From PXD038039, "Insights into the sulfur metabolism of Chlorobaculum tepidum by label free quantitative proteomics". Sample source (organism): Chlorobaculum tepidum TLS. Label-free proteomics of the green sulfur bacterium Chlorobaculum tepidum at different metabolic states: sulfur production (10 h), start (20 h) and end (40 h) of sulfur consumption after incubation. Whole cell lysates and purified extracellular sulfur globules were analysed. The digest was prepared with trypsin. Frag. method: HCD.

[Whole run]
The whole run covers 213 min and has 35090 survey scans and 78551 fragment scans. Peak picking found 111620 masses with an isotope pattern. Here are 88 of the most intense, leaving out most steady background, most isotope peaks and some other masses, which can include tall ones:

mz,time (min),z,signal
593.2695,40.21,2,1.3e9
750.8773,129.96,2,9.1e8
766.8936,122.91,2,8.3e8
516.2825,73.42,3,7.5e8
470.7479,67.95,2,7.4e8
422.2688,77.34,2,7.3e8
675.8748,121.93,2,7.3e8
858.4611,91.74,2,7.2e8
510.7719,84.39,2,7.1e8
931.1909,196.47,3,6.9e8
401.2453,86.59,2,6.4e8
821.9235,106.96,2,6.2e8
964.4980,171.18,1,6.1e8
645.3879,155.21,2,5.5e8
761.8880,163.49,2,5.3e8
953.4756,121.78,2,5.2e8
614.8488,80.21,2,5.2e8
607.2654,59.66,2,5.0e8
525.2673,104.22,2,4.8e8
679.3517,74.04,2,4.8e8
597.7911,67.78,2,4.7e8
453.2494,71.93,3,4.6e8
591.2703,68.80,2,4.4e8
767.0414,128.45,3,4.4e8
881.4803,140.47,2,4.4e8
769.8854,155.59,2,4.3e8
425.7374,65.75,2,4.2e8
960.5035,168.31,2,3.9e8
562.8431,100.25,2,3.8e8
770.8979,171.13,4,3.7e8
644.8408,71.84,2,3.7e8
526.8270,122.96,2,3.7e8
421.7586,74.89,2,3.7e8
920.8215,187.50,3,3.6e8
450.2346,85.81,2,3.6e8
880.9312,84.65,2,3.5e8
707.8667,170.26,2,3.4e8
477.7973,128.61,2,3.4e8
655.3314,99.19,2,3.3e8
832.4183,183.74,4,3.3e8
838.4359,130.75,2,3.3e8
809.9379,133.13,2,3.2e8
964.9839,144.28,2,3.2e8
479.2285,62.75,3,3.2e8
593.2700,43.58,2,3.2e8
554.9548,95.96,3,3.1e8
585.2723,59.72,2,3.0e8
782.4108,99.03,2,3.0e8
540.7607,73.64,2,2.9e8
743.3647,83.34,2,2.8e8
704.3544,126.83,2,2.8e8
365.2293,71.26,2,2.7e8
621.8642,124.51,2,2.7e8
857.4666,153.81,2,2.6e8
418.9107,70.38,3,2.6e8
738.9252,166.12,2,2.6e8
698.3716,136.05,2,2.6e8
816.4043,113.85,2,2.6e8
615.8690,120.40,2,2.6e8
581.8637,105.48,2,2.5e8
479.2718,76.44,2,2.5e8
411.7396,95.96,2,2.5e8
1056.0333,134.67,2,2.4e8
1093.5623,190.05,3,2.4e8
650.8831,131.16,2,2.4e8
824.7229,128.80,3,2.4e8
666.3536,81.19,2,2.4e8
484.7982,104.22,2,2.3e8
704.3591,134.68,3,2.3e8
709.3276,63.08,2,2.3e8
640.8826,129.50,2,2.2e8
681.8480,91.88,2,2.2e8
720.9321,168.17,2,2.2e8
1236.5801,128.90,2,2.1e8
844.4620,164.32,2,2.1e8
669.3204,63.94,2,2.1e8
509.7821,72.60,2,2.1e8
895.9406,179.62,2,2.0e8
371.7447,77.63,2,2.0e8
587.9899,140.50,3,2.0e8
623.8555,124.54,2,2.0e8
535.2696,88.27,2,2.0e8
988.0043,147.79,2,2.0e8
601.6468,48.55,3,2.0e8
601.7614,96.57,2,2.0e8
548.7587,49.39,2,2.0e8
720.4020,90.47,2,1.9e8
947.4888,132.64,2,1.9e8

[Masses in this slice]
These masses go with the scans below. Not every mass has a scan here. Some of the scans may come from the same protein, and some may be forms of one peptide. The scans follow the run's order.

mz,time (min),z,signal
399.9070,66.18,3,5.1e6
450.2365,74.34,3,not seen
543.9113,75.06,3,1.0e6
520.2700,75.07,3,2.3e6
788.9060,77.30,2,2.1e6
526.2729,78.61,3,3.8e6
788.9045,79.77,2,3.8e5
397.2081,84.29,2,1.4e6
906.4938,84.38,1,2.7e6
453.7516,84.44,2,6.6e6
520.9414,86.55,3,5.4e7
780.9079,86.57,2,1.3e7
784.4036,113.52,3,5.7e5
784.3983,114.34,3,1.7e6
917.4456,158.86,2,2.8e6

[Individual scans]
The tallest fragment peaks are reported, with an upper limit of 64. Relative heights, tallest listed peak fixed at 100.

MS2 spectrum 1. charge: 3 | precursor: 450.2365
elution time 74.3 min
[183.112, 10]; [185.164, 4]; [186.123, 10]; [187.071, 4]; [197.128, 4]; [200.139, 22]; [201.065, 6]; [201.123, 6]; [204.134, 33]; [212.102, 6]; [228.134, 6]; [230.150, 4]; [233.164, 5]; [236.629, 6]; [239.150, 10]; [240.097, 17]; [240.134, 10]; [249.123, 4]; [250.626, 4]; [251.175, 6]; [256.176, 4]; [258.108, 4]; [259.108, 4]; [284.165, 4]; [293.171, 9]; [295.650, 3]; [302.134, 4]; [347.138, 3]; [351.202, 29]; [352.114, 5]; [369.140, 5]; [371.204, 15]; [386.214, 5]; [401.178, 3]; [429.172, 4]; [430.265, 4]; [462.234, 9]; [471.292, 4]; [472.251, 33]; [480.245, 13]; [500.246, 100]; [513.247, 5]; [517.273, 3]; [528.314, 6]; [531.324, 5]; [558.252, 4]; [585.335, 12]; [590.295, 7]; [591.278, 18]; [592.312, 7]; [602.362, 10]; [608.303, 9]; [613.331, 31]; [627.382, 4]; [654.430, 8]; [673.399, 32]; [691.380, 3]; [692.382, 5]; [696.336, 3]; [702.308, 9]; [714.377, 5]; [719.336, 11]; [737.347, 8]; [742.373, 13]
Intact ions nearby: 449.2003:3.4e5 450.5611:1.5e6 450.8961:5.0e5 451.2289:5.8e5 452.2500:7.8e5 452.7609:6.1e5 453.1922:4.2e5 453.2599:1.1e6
Peptide: VSDAGQVVAM[Oxidation]QVK at M+1
Confidence: 0.50
Close rivals: other, 0.50
From: Co-chaperonin GroES (groES, Q8KF03), if the peptide is right
Matched peaks:
[183.112, 10] n/a; [185.164, 4] n/a; [186.123, 10] n/a; [187.071, 4] n/a; [197.128, 4] n/a; [200.139, 22] n/a; [201.065, 6] n/a; [201.123, 6] n/a; [204.134, 33] n/a; [212.102, 6] n/a; [228.134, 6] n/a; [230.150, 4] n/a; [233.164, 5] n/a; [236.629, 6] n/a; [239.150, 10] n/a; [240.097, 17] n/a; [240.134, 10] n/a; [249.123, 4] n/a; [250.626, 4] n/a; [251.175, 6] n/a; [256.176, 4] n/a; [258.108, 4] n/a; [259.108, 4] n/a; [284.165, 4] n/a; [293.171, 9] n/a; [295.650, 3] n/a; [302.134, 4] b3; [347.138, 3] n/a; [351.202, 29] n/a; [352.114, 5] n/a; [369.140, 5] n/a; [371.204, 15] n/a; [386.214, 5] n/a; [401.178, 3] n/a; [429.172, 4] n/a; [430.265, 4] n/a; [462.234, 9] n/a; [471.292, 4] n/a; [472.251, 33] n/a; [480.245, 13] n/a; [500.246, 100] n/a; [513.247, 5] n/a; [517.273, 3] n/a; [528.314, 6] y5-CH4SO; [531.324, 5] n/a; [558.252, 4] b6; [585.335, 12] n/a; [590.295, 7] n/a; [591.278, 18] n/a; [592.312, 7] y5; [602.362, 10] n/a; [608.303, 9] n/a; [613.331, 31] n/a; [627.382, 4] y6-CH4SO; [654.430, 8] n/a; [673.399, 32] n/a; [691.380, 3] y6; [692.382, 5] y6 iso1; [696.336, 3] n/a; [702.308, 9] n/a; [714.377, 5] n/a; [719.336, 11] n/a; [737.347, 8] n/a; [742.373, 13] n/a

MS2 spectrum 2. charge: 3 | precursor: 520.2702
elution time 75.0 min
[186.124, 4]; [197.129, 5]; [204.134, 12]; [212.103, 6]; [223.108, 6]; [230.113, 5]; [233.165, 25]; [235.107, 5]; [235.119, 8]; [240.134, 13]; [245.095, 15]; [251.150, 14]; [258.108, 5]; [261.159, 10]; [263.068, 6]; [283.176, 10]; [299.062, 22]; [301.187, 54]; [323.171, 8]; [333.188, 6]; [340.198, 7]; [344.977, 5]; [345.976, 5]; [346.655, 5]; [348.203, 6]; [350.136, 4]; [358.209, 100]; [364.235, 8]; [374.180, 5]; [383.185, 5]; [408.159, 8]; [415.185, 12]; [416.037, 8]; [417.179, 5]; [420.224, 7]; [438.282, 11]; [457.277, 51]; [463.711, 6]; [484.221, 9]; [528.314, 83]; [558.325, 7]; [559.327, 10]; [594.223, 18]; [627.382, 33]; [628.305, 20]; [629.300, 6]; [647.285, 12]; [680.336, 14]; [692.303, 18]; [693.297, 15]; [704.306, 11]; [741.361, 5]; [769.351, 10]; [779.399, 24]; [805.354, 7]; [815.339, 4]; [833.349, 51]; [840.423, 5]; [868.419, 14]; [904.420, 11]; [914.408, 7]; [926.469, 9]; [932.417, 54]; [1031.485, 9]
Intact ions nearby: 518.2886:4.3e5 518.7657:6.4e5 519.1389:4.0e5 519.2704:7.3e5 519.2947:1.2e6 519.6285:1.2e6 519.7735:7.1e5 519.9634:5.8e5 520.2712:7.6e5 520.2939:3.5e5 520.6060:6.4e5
Peptide: [Glu->pyro-Glu]-EKPM[Oxidation]YGEVVAVGPGK
Confidence: 0.65
Close rivals: other, 0.35
From: Co-chaperonin GroES (groES, Q8KF03), if the peptide is right
Matched peaks:
[186.124, 4] y2-H2O; [197.129, 5] n/a; [204.134, 12] y2; [212.103, 6] internal-GPG; [223.108, 6] b2-NH3; [230.113, 5] n/a; [233.165, 25] n/a; [235.107, 5] n/a; [235.119, 8] n/a; [240.134, 13] b2; [245.095, 15] internal-PM[Oxidation]; [251.150, 14] n/a; [258.108, 5] n/a; [261.159, 10] n/a; [263.068, 6] n/a; [283.176, 10] y3-H2O; [299.062, 22] n/a; [301.187, 54] y3; [323.171, 8] n/a; [333.188, 6] n/a; [340.198, 7] y4-H2O; [344.977, 5] n/a; [345.976, 5] n/a; [346.655, 5] n/a; [348.203, 6] n/a; [350.136, 4] internal-YGE; [358.209, 100] y4; [364.235, 8] n/a; [374.180, 5] n/a; [383.185, 5] n/a; [408.159, 8] internal-PM[Oxidation]Y; [415.185, 12] n/a; [416.037, 8] n/a; [417.179, 5] b7++; [420.224, 7] b4-CH4SO; [438.282, 11] n/a; [457.277, 51] y5; [463.711, 6] n/a; [484.221, 9] b4; [528.314, 83] y6; [558.325, 7] n/a; [559.327, 10] n/a; [594.223, 18] internal-PM[Oxidation]YGE; [627.382, 33] y7; [628.305, 20] n/a; [629.300, 6] n/a; [647.285, 12] b5; [680.336, 14] n/a; [692.303, 18] n/a; [693.297, 15] n/a; [704.306, 11] b6; [741.361, 5] n/a; [769.351, 10] b7-CH4SO; [779.399, 24] n/a; [805.354, 7] a7; [815.339, 4] b7-H2O; [833.349, 51] b7; [840.423, 5] n/a; [868.419, 14] b8-CH4SO; [904.420, 11] a8; [914.408, 7] b8-H2O; [926.469, 9] n/a; [932.417, 54] b8; [1031.485, 9] b9

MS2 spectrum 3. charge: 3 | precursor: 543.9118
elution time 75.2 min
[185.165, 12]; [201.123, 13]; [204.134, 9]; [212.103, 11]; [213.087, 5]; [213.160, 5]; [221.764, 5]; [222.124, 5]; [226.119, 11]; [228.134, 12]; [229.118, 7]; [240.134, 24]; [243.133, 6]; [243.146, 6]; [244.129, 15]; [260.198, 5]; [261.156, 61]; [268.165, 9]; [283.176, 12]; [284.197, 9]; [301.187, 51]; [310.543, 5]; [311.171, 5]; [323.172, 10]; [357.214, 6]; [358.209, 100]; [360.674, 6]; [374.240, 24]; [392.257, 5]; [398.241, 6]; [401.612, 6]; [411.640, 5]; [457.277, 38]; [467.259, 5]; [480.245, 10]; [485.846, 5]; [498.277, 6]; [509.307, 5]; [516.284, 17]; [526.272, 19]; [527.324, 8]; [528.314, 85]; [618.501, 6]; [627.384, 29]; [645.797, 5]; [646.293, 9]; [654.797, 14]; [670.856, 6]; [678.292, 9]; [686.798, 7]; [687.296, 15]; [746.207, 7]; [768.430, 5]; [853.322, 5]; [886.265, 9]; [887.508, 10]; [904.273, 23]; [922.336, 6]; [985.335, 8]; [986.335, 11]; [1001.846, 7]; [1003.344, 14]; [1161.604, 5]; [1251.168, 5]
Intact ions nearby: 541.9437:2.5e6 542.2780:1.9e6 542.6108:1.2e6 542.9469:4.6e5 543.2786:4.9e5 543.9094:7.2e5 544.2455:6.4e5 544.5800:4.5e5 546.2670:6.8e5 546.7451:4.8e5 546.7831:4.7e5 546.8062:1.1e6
Peptide: EKPM[Oxidation]YGEVVAVGPGK with an iron(III) ion in place of three protons (+52.911 Da); the site is not settled
Confidence: 0.90
From: Co-chaperonin GroES (groES, Q8KF03)
Matched peaks:
[185.165, 12] n/a; [201.123, 13] n/a; [204.134, 9] y2; [212.103, 11] internal-GPG; [213.087, 5] n/a; [213.160, 5] n/a; [221.764, 5] n/a; [222.124, 5] n/a; [226.119, 11] n/a; [228.134, 12] internal-AVG; [229.118, 7] n/a; [240.134, 24] b2-H2O; [243.133, 6] n/a; [243.146, 6] n/a; [244.129, 15] n/a; [260.198, 5] n/a; [261.156, 61] n/a; [268.165, 9] n/a; [283.176, 12] y3-H2O; [284.197, 9] n/a; [301.187, 51] y3; [310.543, 5] n/a; [311.171, 5] internal-VGPG; [323.172, 10] n/a; [357.214, 6] n/a; [358.209, 100] y4; [360.674, 6] n/a; [374.240, 24] n/a; [392.257, 5] n/a; [398.241, 6] n/a; [401.612, 6] n/a; [411.640, 5] n/a; [457.277, 38] y5; [467.259, 5] n/a; [480.245, 10] n/a; [485.846, 5] n/a; [498.277, 6] n/a; [509.307, 5] n/a; [516.284, 17] n/a; [526.272, 19] n/a; [527.324, 8] n/a; [528.314, 85] y6; [618.501, 6] n/a; [627.384, 29] y7; [645.797, 5] n/a; [646.293, 9] n/a; [654.797, 14] y13-CH4SO++; [670.856, 6] n/a; [678.292, 9] n/a; [686.798, 7] y13++; [687.296, 15] n/a; [746.207, 7] internal-PM[Oxidation]YGE[Cation:Fe]V; [768.430, 5] n/a; [853.322, 5] n/a; [886.265, 9] b7-H2O; [887.508, 10] n/a; [904.273, 23] b7; [922.336, 6] n/a; [985.335, 8] b8-H2O; [986.335, 11] n/a; [1001.846, 7] n/a; [1003.344, 14] b8; [1161.604, 5] n/a; [1251.168, 5] n/a

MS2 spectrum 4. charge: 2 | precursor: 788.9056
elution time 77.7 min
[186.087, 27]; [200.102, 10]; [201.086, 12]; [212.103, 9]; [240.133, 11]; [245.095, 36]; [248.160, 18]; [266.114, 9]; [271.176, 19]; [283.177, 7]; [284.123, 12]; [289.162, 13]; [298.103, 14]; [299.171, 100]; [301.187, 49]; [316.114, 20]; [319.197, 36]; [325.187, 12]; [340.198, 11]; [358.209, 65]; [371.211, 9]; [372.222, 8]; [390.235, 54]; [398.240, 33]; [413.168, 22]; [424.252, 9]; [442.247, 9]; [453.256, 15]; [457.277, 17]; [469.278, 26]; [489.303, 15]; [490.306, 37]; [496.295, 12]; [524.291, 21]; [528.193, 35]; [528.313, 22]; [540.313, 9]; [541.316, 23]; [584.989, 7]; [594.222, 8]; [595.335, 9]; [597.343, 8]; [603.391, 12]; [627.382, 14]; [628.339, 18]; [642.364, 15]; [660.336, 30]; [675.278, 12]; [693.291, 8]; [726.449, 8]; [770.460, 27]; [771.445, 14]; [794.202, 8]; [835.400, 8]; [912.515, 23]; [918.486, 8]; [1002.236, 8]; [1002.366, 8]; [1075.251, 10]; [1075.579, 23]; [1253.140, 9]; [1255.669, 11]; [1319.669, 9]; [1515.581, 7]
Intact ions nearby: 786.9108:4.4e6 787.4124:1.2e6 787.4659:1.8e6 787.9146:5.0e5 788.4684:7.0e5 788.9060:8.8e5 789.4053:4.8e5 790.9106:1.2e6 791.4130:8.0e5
Compared with scan 3, this peptide measures about 52.92 Da lighter. Shared peaks include scan 3's y3, y4, y5, y6 and y7. Shifted by that mass, divided by the ion's charge: that scan's y13++ to 660.336.
Peptide: EKPM[Oxidation]YGEVVAVGPGK
Confidence: 0.99
From: Co-chaperonin GroES (groES, Q8KF03)
Matched peaks:
[186.087, 27] n/a; [200.102, 10] n/a; [201.086, 12] n/a; [212.103, 9] internal-GPG; [240.133, 11] b2-H2O; [245.095, 36] n/a; [248.160, 18] n/a; [266.114, 9] n/a; [271.176, 19] n/a; [283.177, 7] y3-H2O; [284.123, 12] n/a; [289.162, 13] n/a; [298.103, 14] n/a; [299.171, 100] n/a; [301.187, 49] y3; [316.114, 20] n/a; [319.197, 36] n/a; [325.187, 12] internal-AVGP; [340.198, 11] y4-H2O; [358.209, 65] y4; [371.211, 9] n/a; [372.222, 8] n/a; [390.235, 54] n/a; [398.240, 33] n/a; [413.168, 22] n/a; [424.252, 9] n/a; [442.247, 9] n/a; [453.256, 15] n/a; [457.277, 17] y5; [469.278, 26] n/a; [489.303, 15] n/a; [490.306, 37] n/a; [496.295, 12] n/a; [524.291, 21] n/a; [528.193, 35] n/a; [528.313, 22] y6; [540.313, 9] n/a; [541.316, 23] n/a; [584.989, 7] n/a; [594.222, 8] internal-PM[Oxidation]YGE; [595.335, 9] n/a; [597.343, 8] n/a; [603.391, 12] n/a; [627.382, 14] y7; [628.339, 18] y13-CH4SO++; [642.364, 15] n/a; [660.336, 30] y13++; [675.278, 12] n/a; [693.291, 8] internal-PM[Oxidation]YGEV; [726.449, 8] y8; [770.460, 27] n/a; [771.445, 14] n/a; [794.202, 8] n/a; [835.400, 8] n/a; [912.515, 23] y10; [918.486, 8] n/a; [1002.236, 8] n/a; [1002.366, 8] n/a; [1075.251, 10] n/a; [1075.579, 23] y11; [1253.140, 9] n/a; [1255.669, 11] y13-CH4SO; [1319.669, 9] y13; [1515.581, 7] n/a

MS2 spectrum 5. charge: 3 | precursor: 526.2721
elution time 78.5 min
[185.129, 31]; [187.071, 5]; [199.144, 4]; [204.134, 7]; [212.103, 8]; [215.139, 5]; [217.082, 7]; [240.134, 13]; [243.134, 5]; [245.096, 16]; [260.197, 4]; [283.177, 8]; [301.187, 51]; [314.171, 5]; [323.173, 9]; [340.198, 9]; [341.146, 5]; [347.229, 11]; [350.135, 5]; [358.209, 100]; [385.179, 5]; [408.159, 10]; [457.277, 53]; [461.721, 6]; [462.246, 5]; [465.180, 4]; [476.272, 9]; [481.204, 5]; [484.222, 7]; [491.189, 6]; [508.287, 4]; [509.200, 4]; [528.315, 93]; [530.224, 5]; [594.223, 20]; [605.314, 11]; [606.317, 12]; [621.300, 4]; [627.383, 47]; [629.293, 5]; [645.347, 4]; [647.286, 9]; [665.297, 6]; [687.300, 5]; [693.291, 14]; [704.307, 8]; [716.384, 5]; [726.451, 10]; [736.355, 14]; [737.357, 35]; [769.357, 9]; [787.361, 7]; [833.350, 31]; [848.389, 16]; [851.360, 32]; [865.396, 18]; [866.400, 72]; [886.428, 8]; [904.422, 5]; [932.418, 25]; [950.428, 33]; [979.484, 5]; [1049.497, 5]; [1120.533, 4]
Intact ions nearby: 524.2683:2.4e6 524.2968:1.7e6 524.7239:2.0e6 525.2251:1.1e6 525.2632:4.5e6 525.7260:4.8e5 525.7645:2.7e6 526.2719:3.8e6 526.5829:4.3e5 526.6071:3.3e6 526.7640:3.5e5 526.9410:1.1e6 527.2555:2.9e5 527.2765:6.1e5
The same neutral mass as scan 4, at another charge. Shared peaks include scan 4's y3, y4, y5, y6, y7 and y8.
Peptide: EKPM[Oxidation]YGEVVAVGPGK
Confidence: 0.99
From: Co-chaperonin GroES (groES, Q8KF03)
Matched peaks:
[185.129, 31] n/a; [187.071, 5] internal-GE; [199.144, 4] internal-VV; [204.134, 7] y2; [212.103, 8] internal-GPG; [215.139, 5] n/a; [217.082, 7] n/a; [240.134, 13] b2-H2O; [243.134, 5] n/a; [245.096, 16] internal-PM[Oxidation]; [260.197, 4] n/a; [283.177, 8] y3-H2O; [301.187, 51] y3; [314.171, 5] n/a; [323.173, 9] n/a; [340.198, 9] y4-H2O; [341.146, 5] n/a; [347.229, 11] n/a; [350.135, 5] internal-YGE; [358.209, 100] y4; [385.179, 5] n/a; [408.159, 10] internal-PM[Oxidation]Y; [457.277, 53] y5; [461.721, 6] n/a; [462.246, 5] n/a; [465.180, 4] internal-PM[Oxidation]YG; [476.272, 9] n/a; [481.204, 5] n/a; [484.222, 7] b4-H2O; [491.189, 6] n/a; [508.287, 4] n/a; [509.200, 4] n/a; [528.315, 93] y6; [530.224, 5] n/a; [594.223, 20] internal-PM[Oxidation]YGE; [605.314, 11] n/a; [606.317, 12] n/a; [621.300, 4] n/a; [627.383, 47] y7; [629.293, 5] n/a; [645.347, 4] n/a; [647.286, 9] b5-H2O; [665.297, 6] b5; [687.300, 5] n/a; [693.291, 14] internal-PM[Oxidation]YGEV; [704.307, 8] b6-H2O; [716.384, 5] n/a; [726.451, 10] y8; [736.355, 14] n/a; [737.357, 35] n/a; [769.357, 9] n/a; [787.361, 7] b7-CH4SO; [833.350, 31] b7-H2O; [848.389, 16] n/a; [851.360, 32] b7; [865.396, 18] n/a; [866.400, 72] n/a; [886.428, 8] b8-CH4SO; [904.422, 5] n/a; [932.418, 25] b8-H2O; [950.428, 33] b8; [979.484, 5] n/a; [1049.497, 5] b9; [1120.533, 4] b10
Probable co-eluting peptide: ALEMEESLK, 2+, precursor 525.26. Ions: 185.129 b2; 260.197 y2; 314.171 b3; 347.229 y3; 476.272 y4; 605.314 y5; 736.355 y6; 865.396 y7

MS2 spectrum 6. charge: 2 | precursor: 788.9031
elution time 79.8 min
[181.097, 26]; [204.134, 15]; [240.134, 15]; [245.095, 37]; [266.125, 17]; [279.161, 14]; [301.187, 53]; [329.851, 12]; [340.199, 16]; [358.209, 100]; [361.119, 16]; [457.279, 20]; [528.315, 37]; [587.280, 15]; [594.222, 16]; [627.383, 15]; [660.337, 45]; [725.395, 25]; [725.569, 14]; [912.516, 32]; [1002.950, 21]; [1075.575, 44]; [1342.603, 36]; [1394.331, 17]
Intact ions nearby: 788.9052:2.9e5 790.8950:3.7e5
The same neutral mass as scan 5, in a different charge state. Recurring here: that scan's y2, y3, y4, y5, y6 and y7.
Peptide: EKPM[Oxidation]YGEVVAVGPGK
Confidence: 0.99
From: Co-chaperonin GroES (groES, Q8KF03)
Matched peaks:
[181.097, 26] n/a; [204.134, 15] y2; [240.134, 15] b2-H2O; [245.095, 37] internal-PM[Oxidation]; [266.125, 17] n/a; [279.161, 14] n/a; [301.187, 53] y3; [329.851, 12] n/a; [340.199, 16] y4-H2O; [358.209, 100] y4; [361.119, 16] n/a; [457.279, 20] y5; [528.315, 37] y6; [587.280, 15] n/a; [594.222, 16] internal-PM[Oxidation]YGE; [627.383, 15] y7; [660.337, 45] y13++; [725.395, 25] n/a; [725.569, 14] n/a; [912.516, 32] y10; [1002.950, 21] n/a; [1075.575, 44] y11; [1342.603, 36] n/a; [1394.331, 17] n/a

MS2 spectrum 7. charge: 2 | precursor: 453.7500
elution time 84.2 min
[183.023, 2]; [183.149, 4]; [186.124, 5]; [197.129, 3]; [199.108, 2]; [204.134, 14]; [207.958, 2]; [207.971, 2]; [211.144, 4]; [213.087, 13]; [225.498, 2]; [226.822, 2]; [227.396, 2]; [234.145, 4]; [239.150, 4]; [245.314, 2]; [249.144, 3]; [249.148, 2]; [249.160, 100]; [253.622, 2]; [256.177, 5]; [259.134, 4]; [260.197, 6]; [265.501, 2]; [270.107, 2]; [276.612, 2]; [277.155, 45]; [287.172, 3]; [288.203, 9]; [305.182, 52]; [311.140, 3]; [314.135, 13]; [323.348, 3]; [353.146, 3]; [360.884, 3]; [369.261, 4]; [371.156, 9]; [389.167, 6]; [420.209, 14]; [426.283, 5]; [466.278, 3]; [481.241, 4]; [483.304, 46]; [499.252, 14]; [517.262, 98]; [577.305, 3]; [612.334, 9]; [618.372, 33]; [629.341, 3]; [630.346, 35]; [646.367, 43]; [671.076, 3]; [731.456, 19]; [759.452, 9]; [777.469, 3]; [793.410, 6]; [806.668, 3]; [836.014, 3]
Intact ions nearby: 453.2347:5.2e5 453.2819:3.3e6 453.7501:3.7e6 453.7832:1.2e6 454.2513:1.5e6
Peptide: LYIPDTGK
Confidence: 0.99
From: Co-chaperonin GroES (groES, Q8KF03)
Matched peaks:
[183.023, 2] n/a; [183.149, 4] internal-IP-CO; [186.124, 5] y2-H2O; [197.129, 3] n/a; [199.108, 2] n/a; [204.134, 14] y2; [207.958, 2] n/a; [207.971, 2] n/a; [211.144, 4] internal-IP; [213.087, 13] internal-PD; [225.498, 2] n/a; [226.822, 2] n/a; [227.396, 2] n/a; [234.145, 4] n/a; [239.150, 4] n/a; [245.314, 2] n/a; [249.144, 3] n/a; [249.148, 2] n/a; [249.160, 100] a2; [253.622, 2] n/a; [256.177, 5] n/a; [259.134, 4] y5++; [260.197, 6] n/a; [265.501, 2] n/a; [270.107, 2] n/a; [276.612, 2] n/a; [277.155, 45] b2; [287.172, 3] y3-H2O; [288.203, 9] n/a; [305.182, 52] y3; [311.140, 3] n/a; [314.135, 13] internal-PDT; [323.348, 3] n/a; [353.146, 3] n/a; [360.884, 3] n/a; [369.261, 4] n/a; [371.156, 9] internal-PDTG; [389.167, 6] n/a; [420.209, 14] y4; [426.283, 5] n/a; [466.278, 3] n/a; [481.241, 4] n/a; [483.304, 46] n/a; [499.252, 14] y5-H2O; [517.262, 98] y5; [577.305, 3] n/a; [612.334, 9] y6-H2O; [618.372, 33] n/a; [629.341, 3] n/a; [630.346, 35] y6; [646.367, 43] n/a; [671.076, 3] n/a; [731.456, 19] n/a; [759.452, 9] n/a; [777.469, 3] n/a; [793.410, 6] y7; [806.668, 3] n/a; [836.014, 3] n/a

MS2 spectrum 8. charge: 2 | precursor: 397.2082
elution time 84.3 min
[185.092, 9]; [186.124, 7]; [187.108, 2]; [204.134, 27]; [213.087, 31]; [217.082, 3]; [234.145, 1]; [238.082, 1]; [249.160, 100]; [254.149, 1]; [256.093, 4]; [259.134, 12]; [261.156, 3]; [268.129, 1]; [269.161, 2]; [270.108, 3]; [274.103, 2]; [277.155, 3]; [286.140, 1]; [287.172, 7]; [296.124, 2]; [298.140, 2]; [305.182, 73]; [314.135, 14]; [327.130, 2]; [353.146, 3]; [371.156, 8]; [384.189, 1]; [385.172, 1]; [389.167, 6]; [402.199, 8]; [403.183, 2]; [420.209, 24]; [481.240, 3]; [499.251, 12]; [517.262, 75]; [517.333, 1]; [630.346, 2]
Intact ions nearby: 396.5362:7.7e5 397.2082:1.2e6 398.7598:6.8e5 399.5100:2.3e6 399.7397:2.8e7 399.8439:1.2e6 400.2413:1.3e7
Compared with scan 7, this peptide measures about 113.08 Da lighter. Recurring here: that scan's y2, y3, y4, y5, y5++ and y6.
Peptide: YIPDTGK
Confidence: 0.99
From: Co-chaperonin GroES (groES, Q8KF03)
Matched peaks:
[185.092, 9] internal-PD-CO; [186.124, 7] y2-H2O; [187.108, 2] y2-NH3; [204.134, 27] y2; [213.087, 31] internal-PD; [217.082, 3] internal-DT; [234.145, 1] n/a; [238.082, 1] n/a; [249.160, 100] a2; [254.149, 1] n/a; [256.093, 4] internal-DTG-H2O; [259.134, 12] y5++; [261.156, 3] n/a; [268.129, 1] n/a; [269.161, 2] n/a; [270.108, 3] n/a; [274.103, 2] internal-DTG; [277.155, 3] b2; [286.140, 1] n/a; [287.172, 7] y3-H2O; [296.124, 2] internal-PDT-H2O; [298.140, 2] n/a; [305.182, 73] y3; [314.135, 14] internal-PDT; [327.130, 2] n/a; [353.146, 3] n/a; [371.156, 8] internal-PDTG; [384.189, 1] n/a; [385.172, 1] n/a; [389.167, 6] n/a; [402.199, 8] y4-H2O; [403.183, 2] y4-NH3; [420.209, 24] y4; [481.240, 3] n/a; [499.251, 12] y5-H2O; [517.262, 75] y5; [517.333, 1] n/a; [630.346, 2] y6

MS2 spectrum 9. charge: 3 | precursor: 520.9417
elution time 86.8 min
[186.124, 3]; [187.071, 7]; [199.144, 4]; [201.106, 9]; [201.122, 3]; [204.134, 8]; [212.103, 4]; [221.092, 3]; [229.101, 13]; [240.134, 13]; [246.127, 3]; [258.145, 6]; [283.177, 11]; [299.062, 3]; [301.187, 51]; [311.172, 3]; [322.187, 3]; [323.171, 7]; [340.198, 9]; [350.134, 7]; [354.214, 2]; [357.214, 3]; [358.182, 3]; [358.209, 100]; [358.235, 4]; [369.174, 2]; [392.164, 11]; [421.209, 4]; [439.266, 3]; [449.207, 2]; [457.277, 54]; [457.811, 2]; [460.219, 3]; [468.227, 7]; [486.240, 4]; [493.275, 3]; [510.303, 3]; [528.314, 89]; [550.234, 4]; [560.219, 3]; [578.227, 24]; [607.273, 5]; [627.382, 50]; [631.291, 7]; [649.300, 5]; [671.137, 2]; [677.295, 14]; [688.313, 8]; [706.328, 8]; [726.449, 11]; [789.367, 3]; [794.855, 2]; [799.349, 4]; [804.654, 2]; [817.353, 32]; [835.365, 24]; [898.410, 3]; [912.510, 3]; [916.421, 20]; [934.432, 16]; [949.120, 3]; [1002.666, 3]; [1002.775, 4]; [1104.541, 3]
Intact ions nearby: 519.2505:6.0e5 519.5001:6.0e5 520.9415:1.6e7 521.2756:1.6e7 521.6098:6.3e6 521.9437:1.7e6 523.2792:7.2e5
Against scan 6, this peptide measures about 15.99 Da lighter. Shared peaks include scan 6's y2, y3, y4, y5, y6, y7 and y10.
Peptide: EKPMYGEVVAVGPGK
Confidence: 0.99
From: Co-chaperonin GroES (groES, Q8KF03)
Matched peaks:
[186.124, 3] y2-H2O; [187.071, 7] internal-GE; [199.144, 4] internal-VV; [201.106, 9] internal-PM-CO; [201.122, 3] n/a; [204.134, 8] y2; [212.103, 4] internal-GPG; [221.092, 3] internal-YG; [229.101, 13] internal-PM; [240.134, 13] b2-H2O; [246.127, 3] n/a; [258.145, 6] b2; [283.177, 11] y3-H2O; [299.062, 3] n/a; [301.187, 51] y3; [311.172, 3] internal-VGPG; [322.187, 3] n/a; [323.171, 7] n/a; [340.198, 9] y4-H2O; [350.134, 7] internal-YGE; [354.214, 2] n/a; [357.214, 3] n/a; [358.182, 3] n/a; [358.209, 100] y4; [358.235, 4] n/a; [369.174, 2] n/a; [392.164, 11] internal-PMY; [421.209, 4] n/a; [439.266, 3] n/a; [449.207, 2] internal-YGEV; [457.277, 54] y5; [457.811, 2] n/a; [460.219, 3] n/a; [468.227, 7] b4-H2O; [486.240, 4] b4; [493.275, 3] n/a; [510.303, 3] n/a; [528.314, 89] y6; [550.234, 4] n/a; [560.219, 3] n/a; [578.227, 24] internal-PMYGE; [607.273, 5] n/a; [627.382, 50] y7; [631.291, 7] b5-H2O; [649.300, 5] b5; [671.137, 2] n/a; [677.295, 14] internal-PMYGEV; [688.313, 8] b6-H2O; [706.328, 8] b6; [726.449, 11] y8; [789.367, 3] n/a; [794.855, 2] n/a; [799.349, 4] n/a; [804.654, 2] n/a; [817.353, 32] b7-H2O; [835.365, 24] b7; [898.410, 3] n/a; [912.510, 3] y10; [916.421, 20] b8-H2O; [934.432, 16] b8; [949.120, 3] n/a; [1002.666, 3] n/a; [1002.775, 4] n/a; [1104.541, 3] b10

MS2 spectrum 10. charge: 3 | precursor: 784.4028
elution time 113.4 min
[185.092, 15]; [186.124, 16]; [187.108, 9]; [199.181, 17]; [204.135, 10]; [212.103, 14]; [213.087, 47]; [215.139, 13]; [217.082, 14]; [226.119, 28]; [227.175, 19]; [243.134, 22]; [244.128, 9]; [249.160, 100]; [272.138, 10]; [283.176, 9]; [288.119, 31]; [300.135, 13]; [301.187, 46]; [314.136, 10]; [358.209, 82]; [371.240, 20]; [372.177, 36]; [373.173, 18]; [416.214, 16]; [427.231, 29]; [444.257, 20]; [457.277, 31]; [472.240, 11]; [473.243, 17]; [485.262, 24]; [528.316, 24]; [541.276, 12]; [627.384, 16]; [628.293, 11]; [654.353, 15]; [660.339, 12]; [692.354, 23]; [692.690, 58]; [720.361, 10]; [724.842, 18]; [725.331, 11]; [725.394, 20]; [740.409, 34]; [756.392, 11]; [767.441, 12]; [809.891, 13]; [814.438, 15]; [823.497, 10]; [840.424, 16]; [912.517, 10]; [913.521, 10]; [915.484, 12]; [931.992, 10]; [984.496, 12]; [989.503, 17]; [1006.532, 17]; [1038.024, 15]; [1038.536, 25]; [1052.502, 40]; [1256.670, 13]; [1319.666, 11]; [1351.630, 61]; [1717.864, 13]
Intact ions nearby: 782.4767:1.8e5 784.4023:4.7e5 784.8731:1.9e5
Compared with scan 4, the neutral mass is about 774.39 Da heavier. Shared peaks include that scan's y3, y4, y5, y6, y7, y10, y13 and y13++.
Peptide: YIPDTGKEKPM[Oxidation]YGEVVAVGPGK
Confidence: 0.98
From: Co-chaperonin GroES (groES, Q8KF03)
Matched peaks:
[185.092, 15] n/a; [186.124, 16] y2-H2O; [187.108, 9] y2-NH3; [199.181, 17] n/a; [204.135, 10] y2; [212.103, 14] internal-GPG; [213.087, 47] n/a; [215.139, 13] n/a; [217.082, 14] n/a; [226.119, 28] n/a; [227.175, 19] n/a; [243.134, 22] n/a; [244.128, 9] n/a; [249.160, 100] a2; [272.138, 10] n/a; [283.176, 9] y3-H2O; [288.119, 31] n/a; [300.135, 13] n/a; [301.187, 46] y3; [314.136, 10] internal-PDT; [358.209, 82] y4; [371.240, 20] n/a; [372.177, 36] n/a; [373.173, 18] n/a; [416.214, 16] internal-TGKE; [427.231, 29] n/a; [444.257, 20] n/a; [457.277, 31] y5; [472.240, 11] n/a; [473.243, 17] n/a; [485.262, 24] n/a; [528.316, 24] y6; [541.276, 12] n/a; [627.384, 16] y7; [628.293, 11] internal-PDTGKE; [654.353, 15] n/a; [660.339, 12] y13++; [692.354, 23] y20+++; [692.690, 58] n/a; [720.361, 10] n/a; [724.842, 18] n/a; [725.331, 11] n/a; [725.394, 20] n/a; [740.409, 34] n/a; [756.392, 11] n/a; [767.441, 12] n/a; [809.891, 13] n/a; [814.438, 15] n/a; [823.497, 10] n/a; [840.424, 16] n/a; [912.517, 10] y10; [913.521, 10] y10 iso1; [915.484, 12] n/a; [931.992, 10] y18++; [984.496, 12] n/a; [989.503, 17] y19++; [1006.532, 17] n/a; [1038.024, 15] y20++; [1038.536, 25] n/a; [1052.502, 40] n/a; [1256.670, 13] n/a; [1319.666, 11] y13; [1351.630, 61] n/a; [1717.864, 13] n/a

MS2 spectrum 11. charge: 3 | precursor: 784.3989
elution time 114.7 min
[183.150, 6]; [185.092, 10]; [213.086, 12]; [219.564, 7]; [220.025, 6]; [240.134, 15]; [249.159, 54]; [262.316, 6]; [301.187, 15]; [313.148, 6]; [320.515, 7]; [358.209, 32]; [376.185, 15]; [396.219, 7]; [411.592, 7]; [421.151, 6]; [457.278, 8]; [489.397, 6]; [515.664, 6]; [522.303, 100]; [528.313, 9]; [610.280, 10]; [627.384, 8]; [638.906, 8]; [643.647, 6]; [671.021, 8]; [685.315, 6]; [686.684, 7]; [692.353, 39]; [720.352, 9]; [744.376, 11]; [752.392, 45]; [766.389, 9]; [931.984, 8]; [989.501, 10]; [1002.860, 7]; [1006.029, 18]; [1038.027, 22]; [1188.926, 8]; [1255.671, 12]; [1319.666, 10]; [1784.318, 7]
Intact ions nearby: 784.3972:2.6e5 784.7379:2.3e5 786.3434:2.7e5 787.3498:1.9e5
Same precursor as scan 10. Recurring here: scan 10's y5, y6, y7, y13, y18++, y19++, y20++ and y20+++.
Peptide: YIPDTGKEKPM[Oxidation]YGEVVAVGPGK
Confidence: 0.90
From: Co-chaperonin GroES (groES, Q8KF03)
Matched peaks:
[183.150, 6] n/a; [185.092, 10] n/a; [213.086, 12] n/a; [219.564, 7] n/a; [220.025, 6] n/a; [240.134, 15] n/a; [249.159, 54] a2; [262.316, 6] n/a; [301.187, 15] y3; [313.148, 6] n/a; [320.515, 7] n/a; [358.209, 32] y4; [376.185, 15] n/a; [396.219, 7] n/a; [411.592, 7] n/a; [421.151, 6] n/a; [457.278, 8] y5; [489.397, 6] n/a; [515.664, 6] n/a; [522.303, 100] n/a; [528.313, 9] y6; [610.280, 10] n/a; [627.384, 8] y7; [638.906, 8] n/a; [643.647, 6] n/a; [671.021, 8] n/a; [685.315, 6] n/a; [686.684, 7] n/a; [692.353, 39] y20+++; [720.352, 9] b12++; [744.376, 11] n/a; [752.392, 45] n/a; [766.389, 9] n/a; [931.984, 8] y18++; [989.501, 10] y19++; [1002.860, 7] n/a; [1006.029, 18] y20-CH4SO++; [1038.027, 22] y20++; [1188.926, 8] n/a; [1255.671, 12] y13-CH4SO; [1319.666, 10] y13; [1784.318, 7] n/a

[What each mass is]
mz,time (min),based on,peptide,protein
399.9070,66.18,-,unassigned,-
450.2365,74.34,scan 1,VSDAGQVVAM[Oxidation]QVK at M+1 (uncertain),"groES, if the peptide is right"
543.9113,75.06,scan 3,"EKPM[Oxidation]YGEVVAVGPGK and an iron(III) ion in place of three protons (+52.911 Da), position not fixed by the fragments",groES
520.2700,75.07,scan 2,[Glu->pyro-Glu]-EKPM[Oxidation]YGEVVAVGPGK (uncertain),"groES, if the peptide is right"
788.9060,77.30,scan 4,EKPM[Oxidation]YGEVVAVGPGK,groES
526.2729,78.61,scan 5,EKPM[Oxidation]YGEVVAVGPGK,groES
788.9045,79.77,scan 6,EKPM[Oxidation]YGEVVAVGPGK,groES
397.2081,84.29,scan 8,YIPDTGK,groES
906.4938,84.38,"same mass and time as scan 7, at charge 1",LYIPDTGK,groES
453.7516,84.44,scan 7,LYIPDTGK,groES
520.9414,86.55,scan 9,EKPMYGEVVAVGPGK,groES
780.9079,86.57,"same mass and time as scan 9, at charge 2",EKPMYGEVVAVGPGK,groES
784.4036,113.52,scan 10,YIPDTGKEKPM[Oxidation]YGEVVAVGPGK,groES
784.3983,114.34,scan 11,YIPDTGKEKPM[Oxidation]YGEVVAVGPGK,groES
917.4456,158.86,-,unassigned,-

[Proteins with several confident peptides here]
- Scans 3, 4, 5, 6, 7, 8, 9, 10 and 11: 4 peptides of Co-chaperonin GroES (groES, Q8KF03). These scans cover residues 25-47 of its 95 residues. Scans 1 and 2 may belong here too.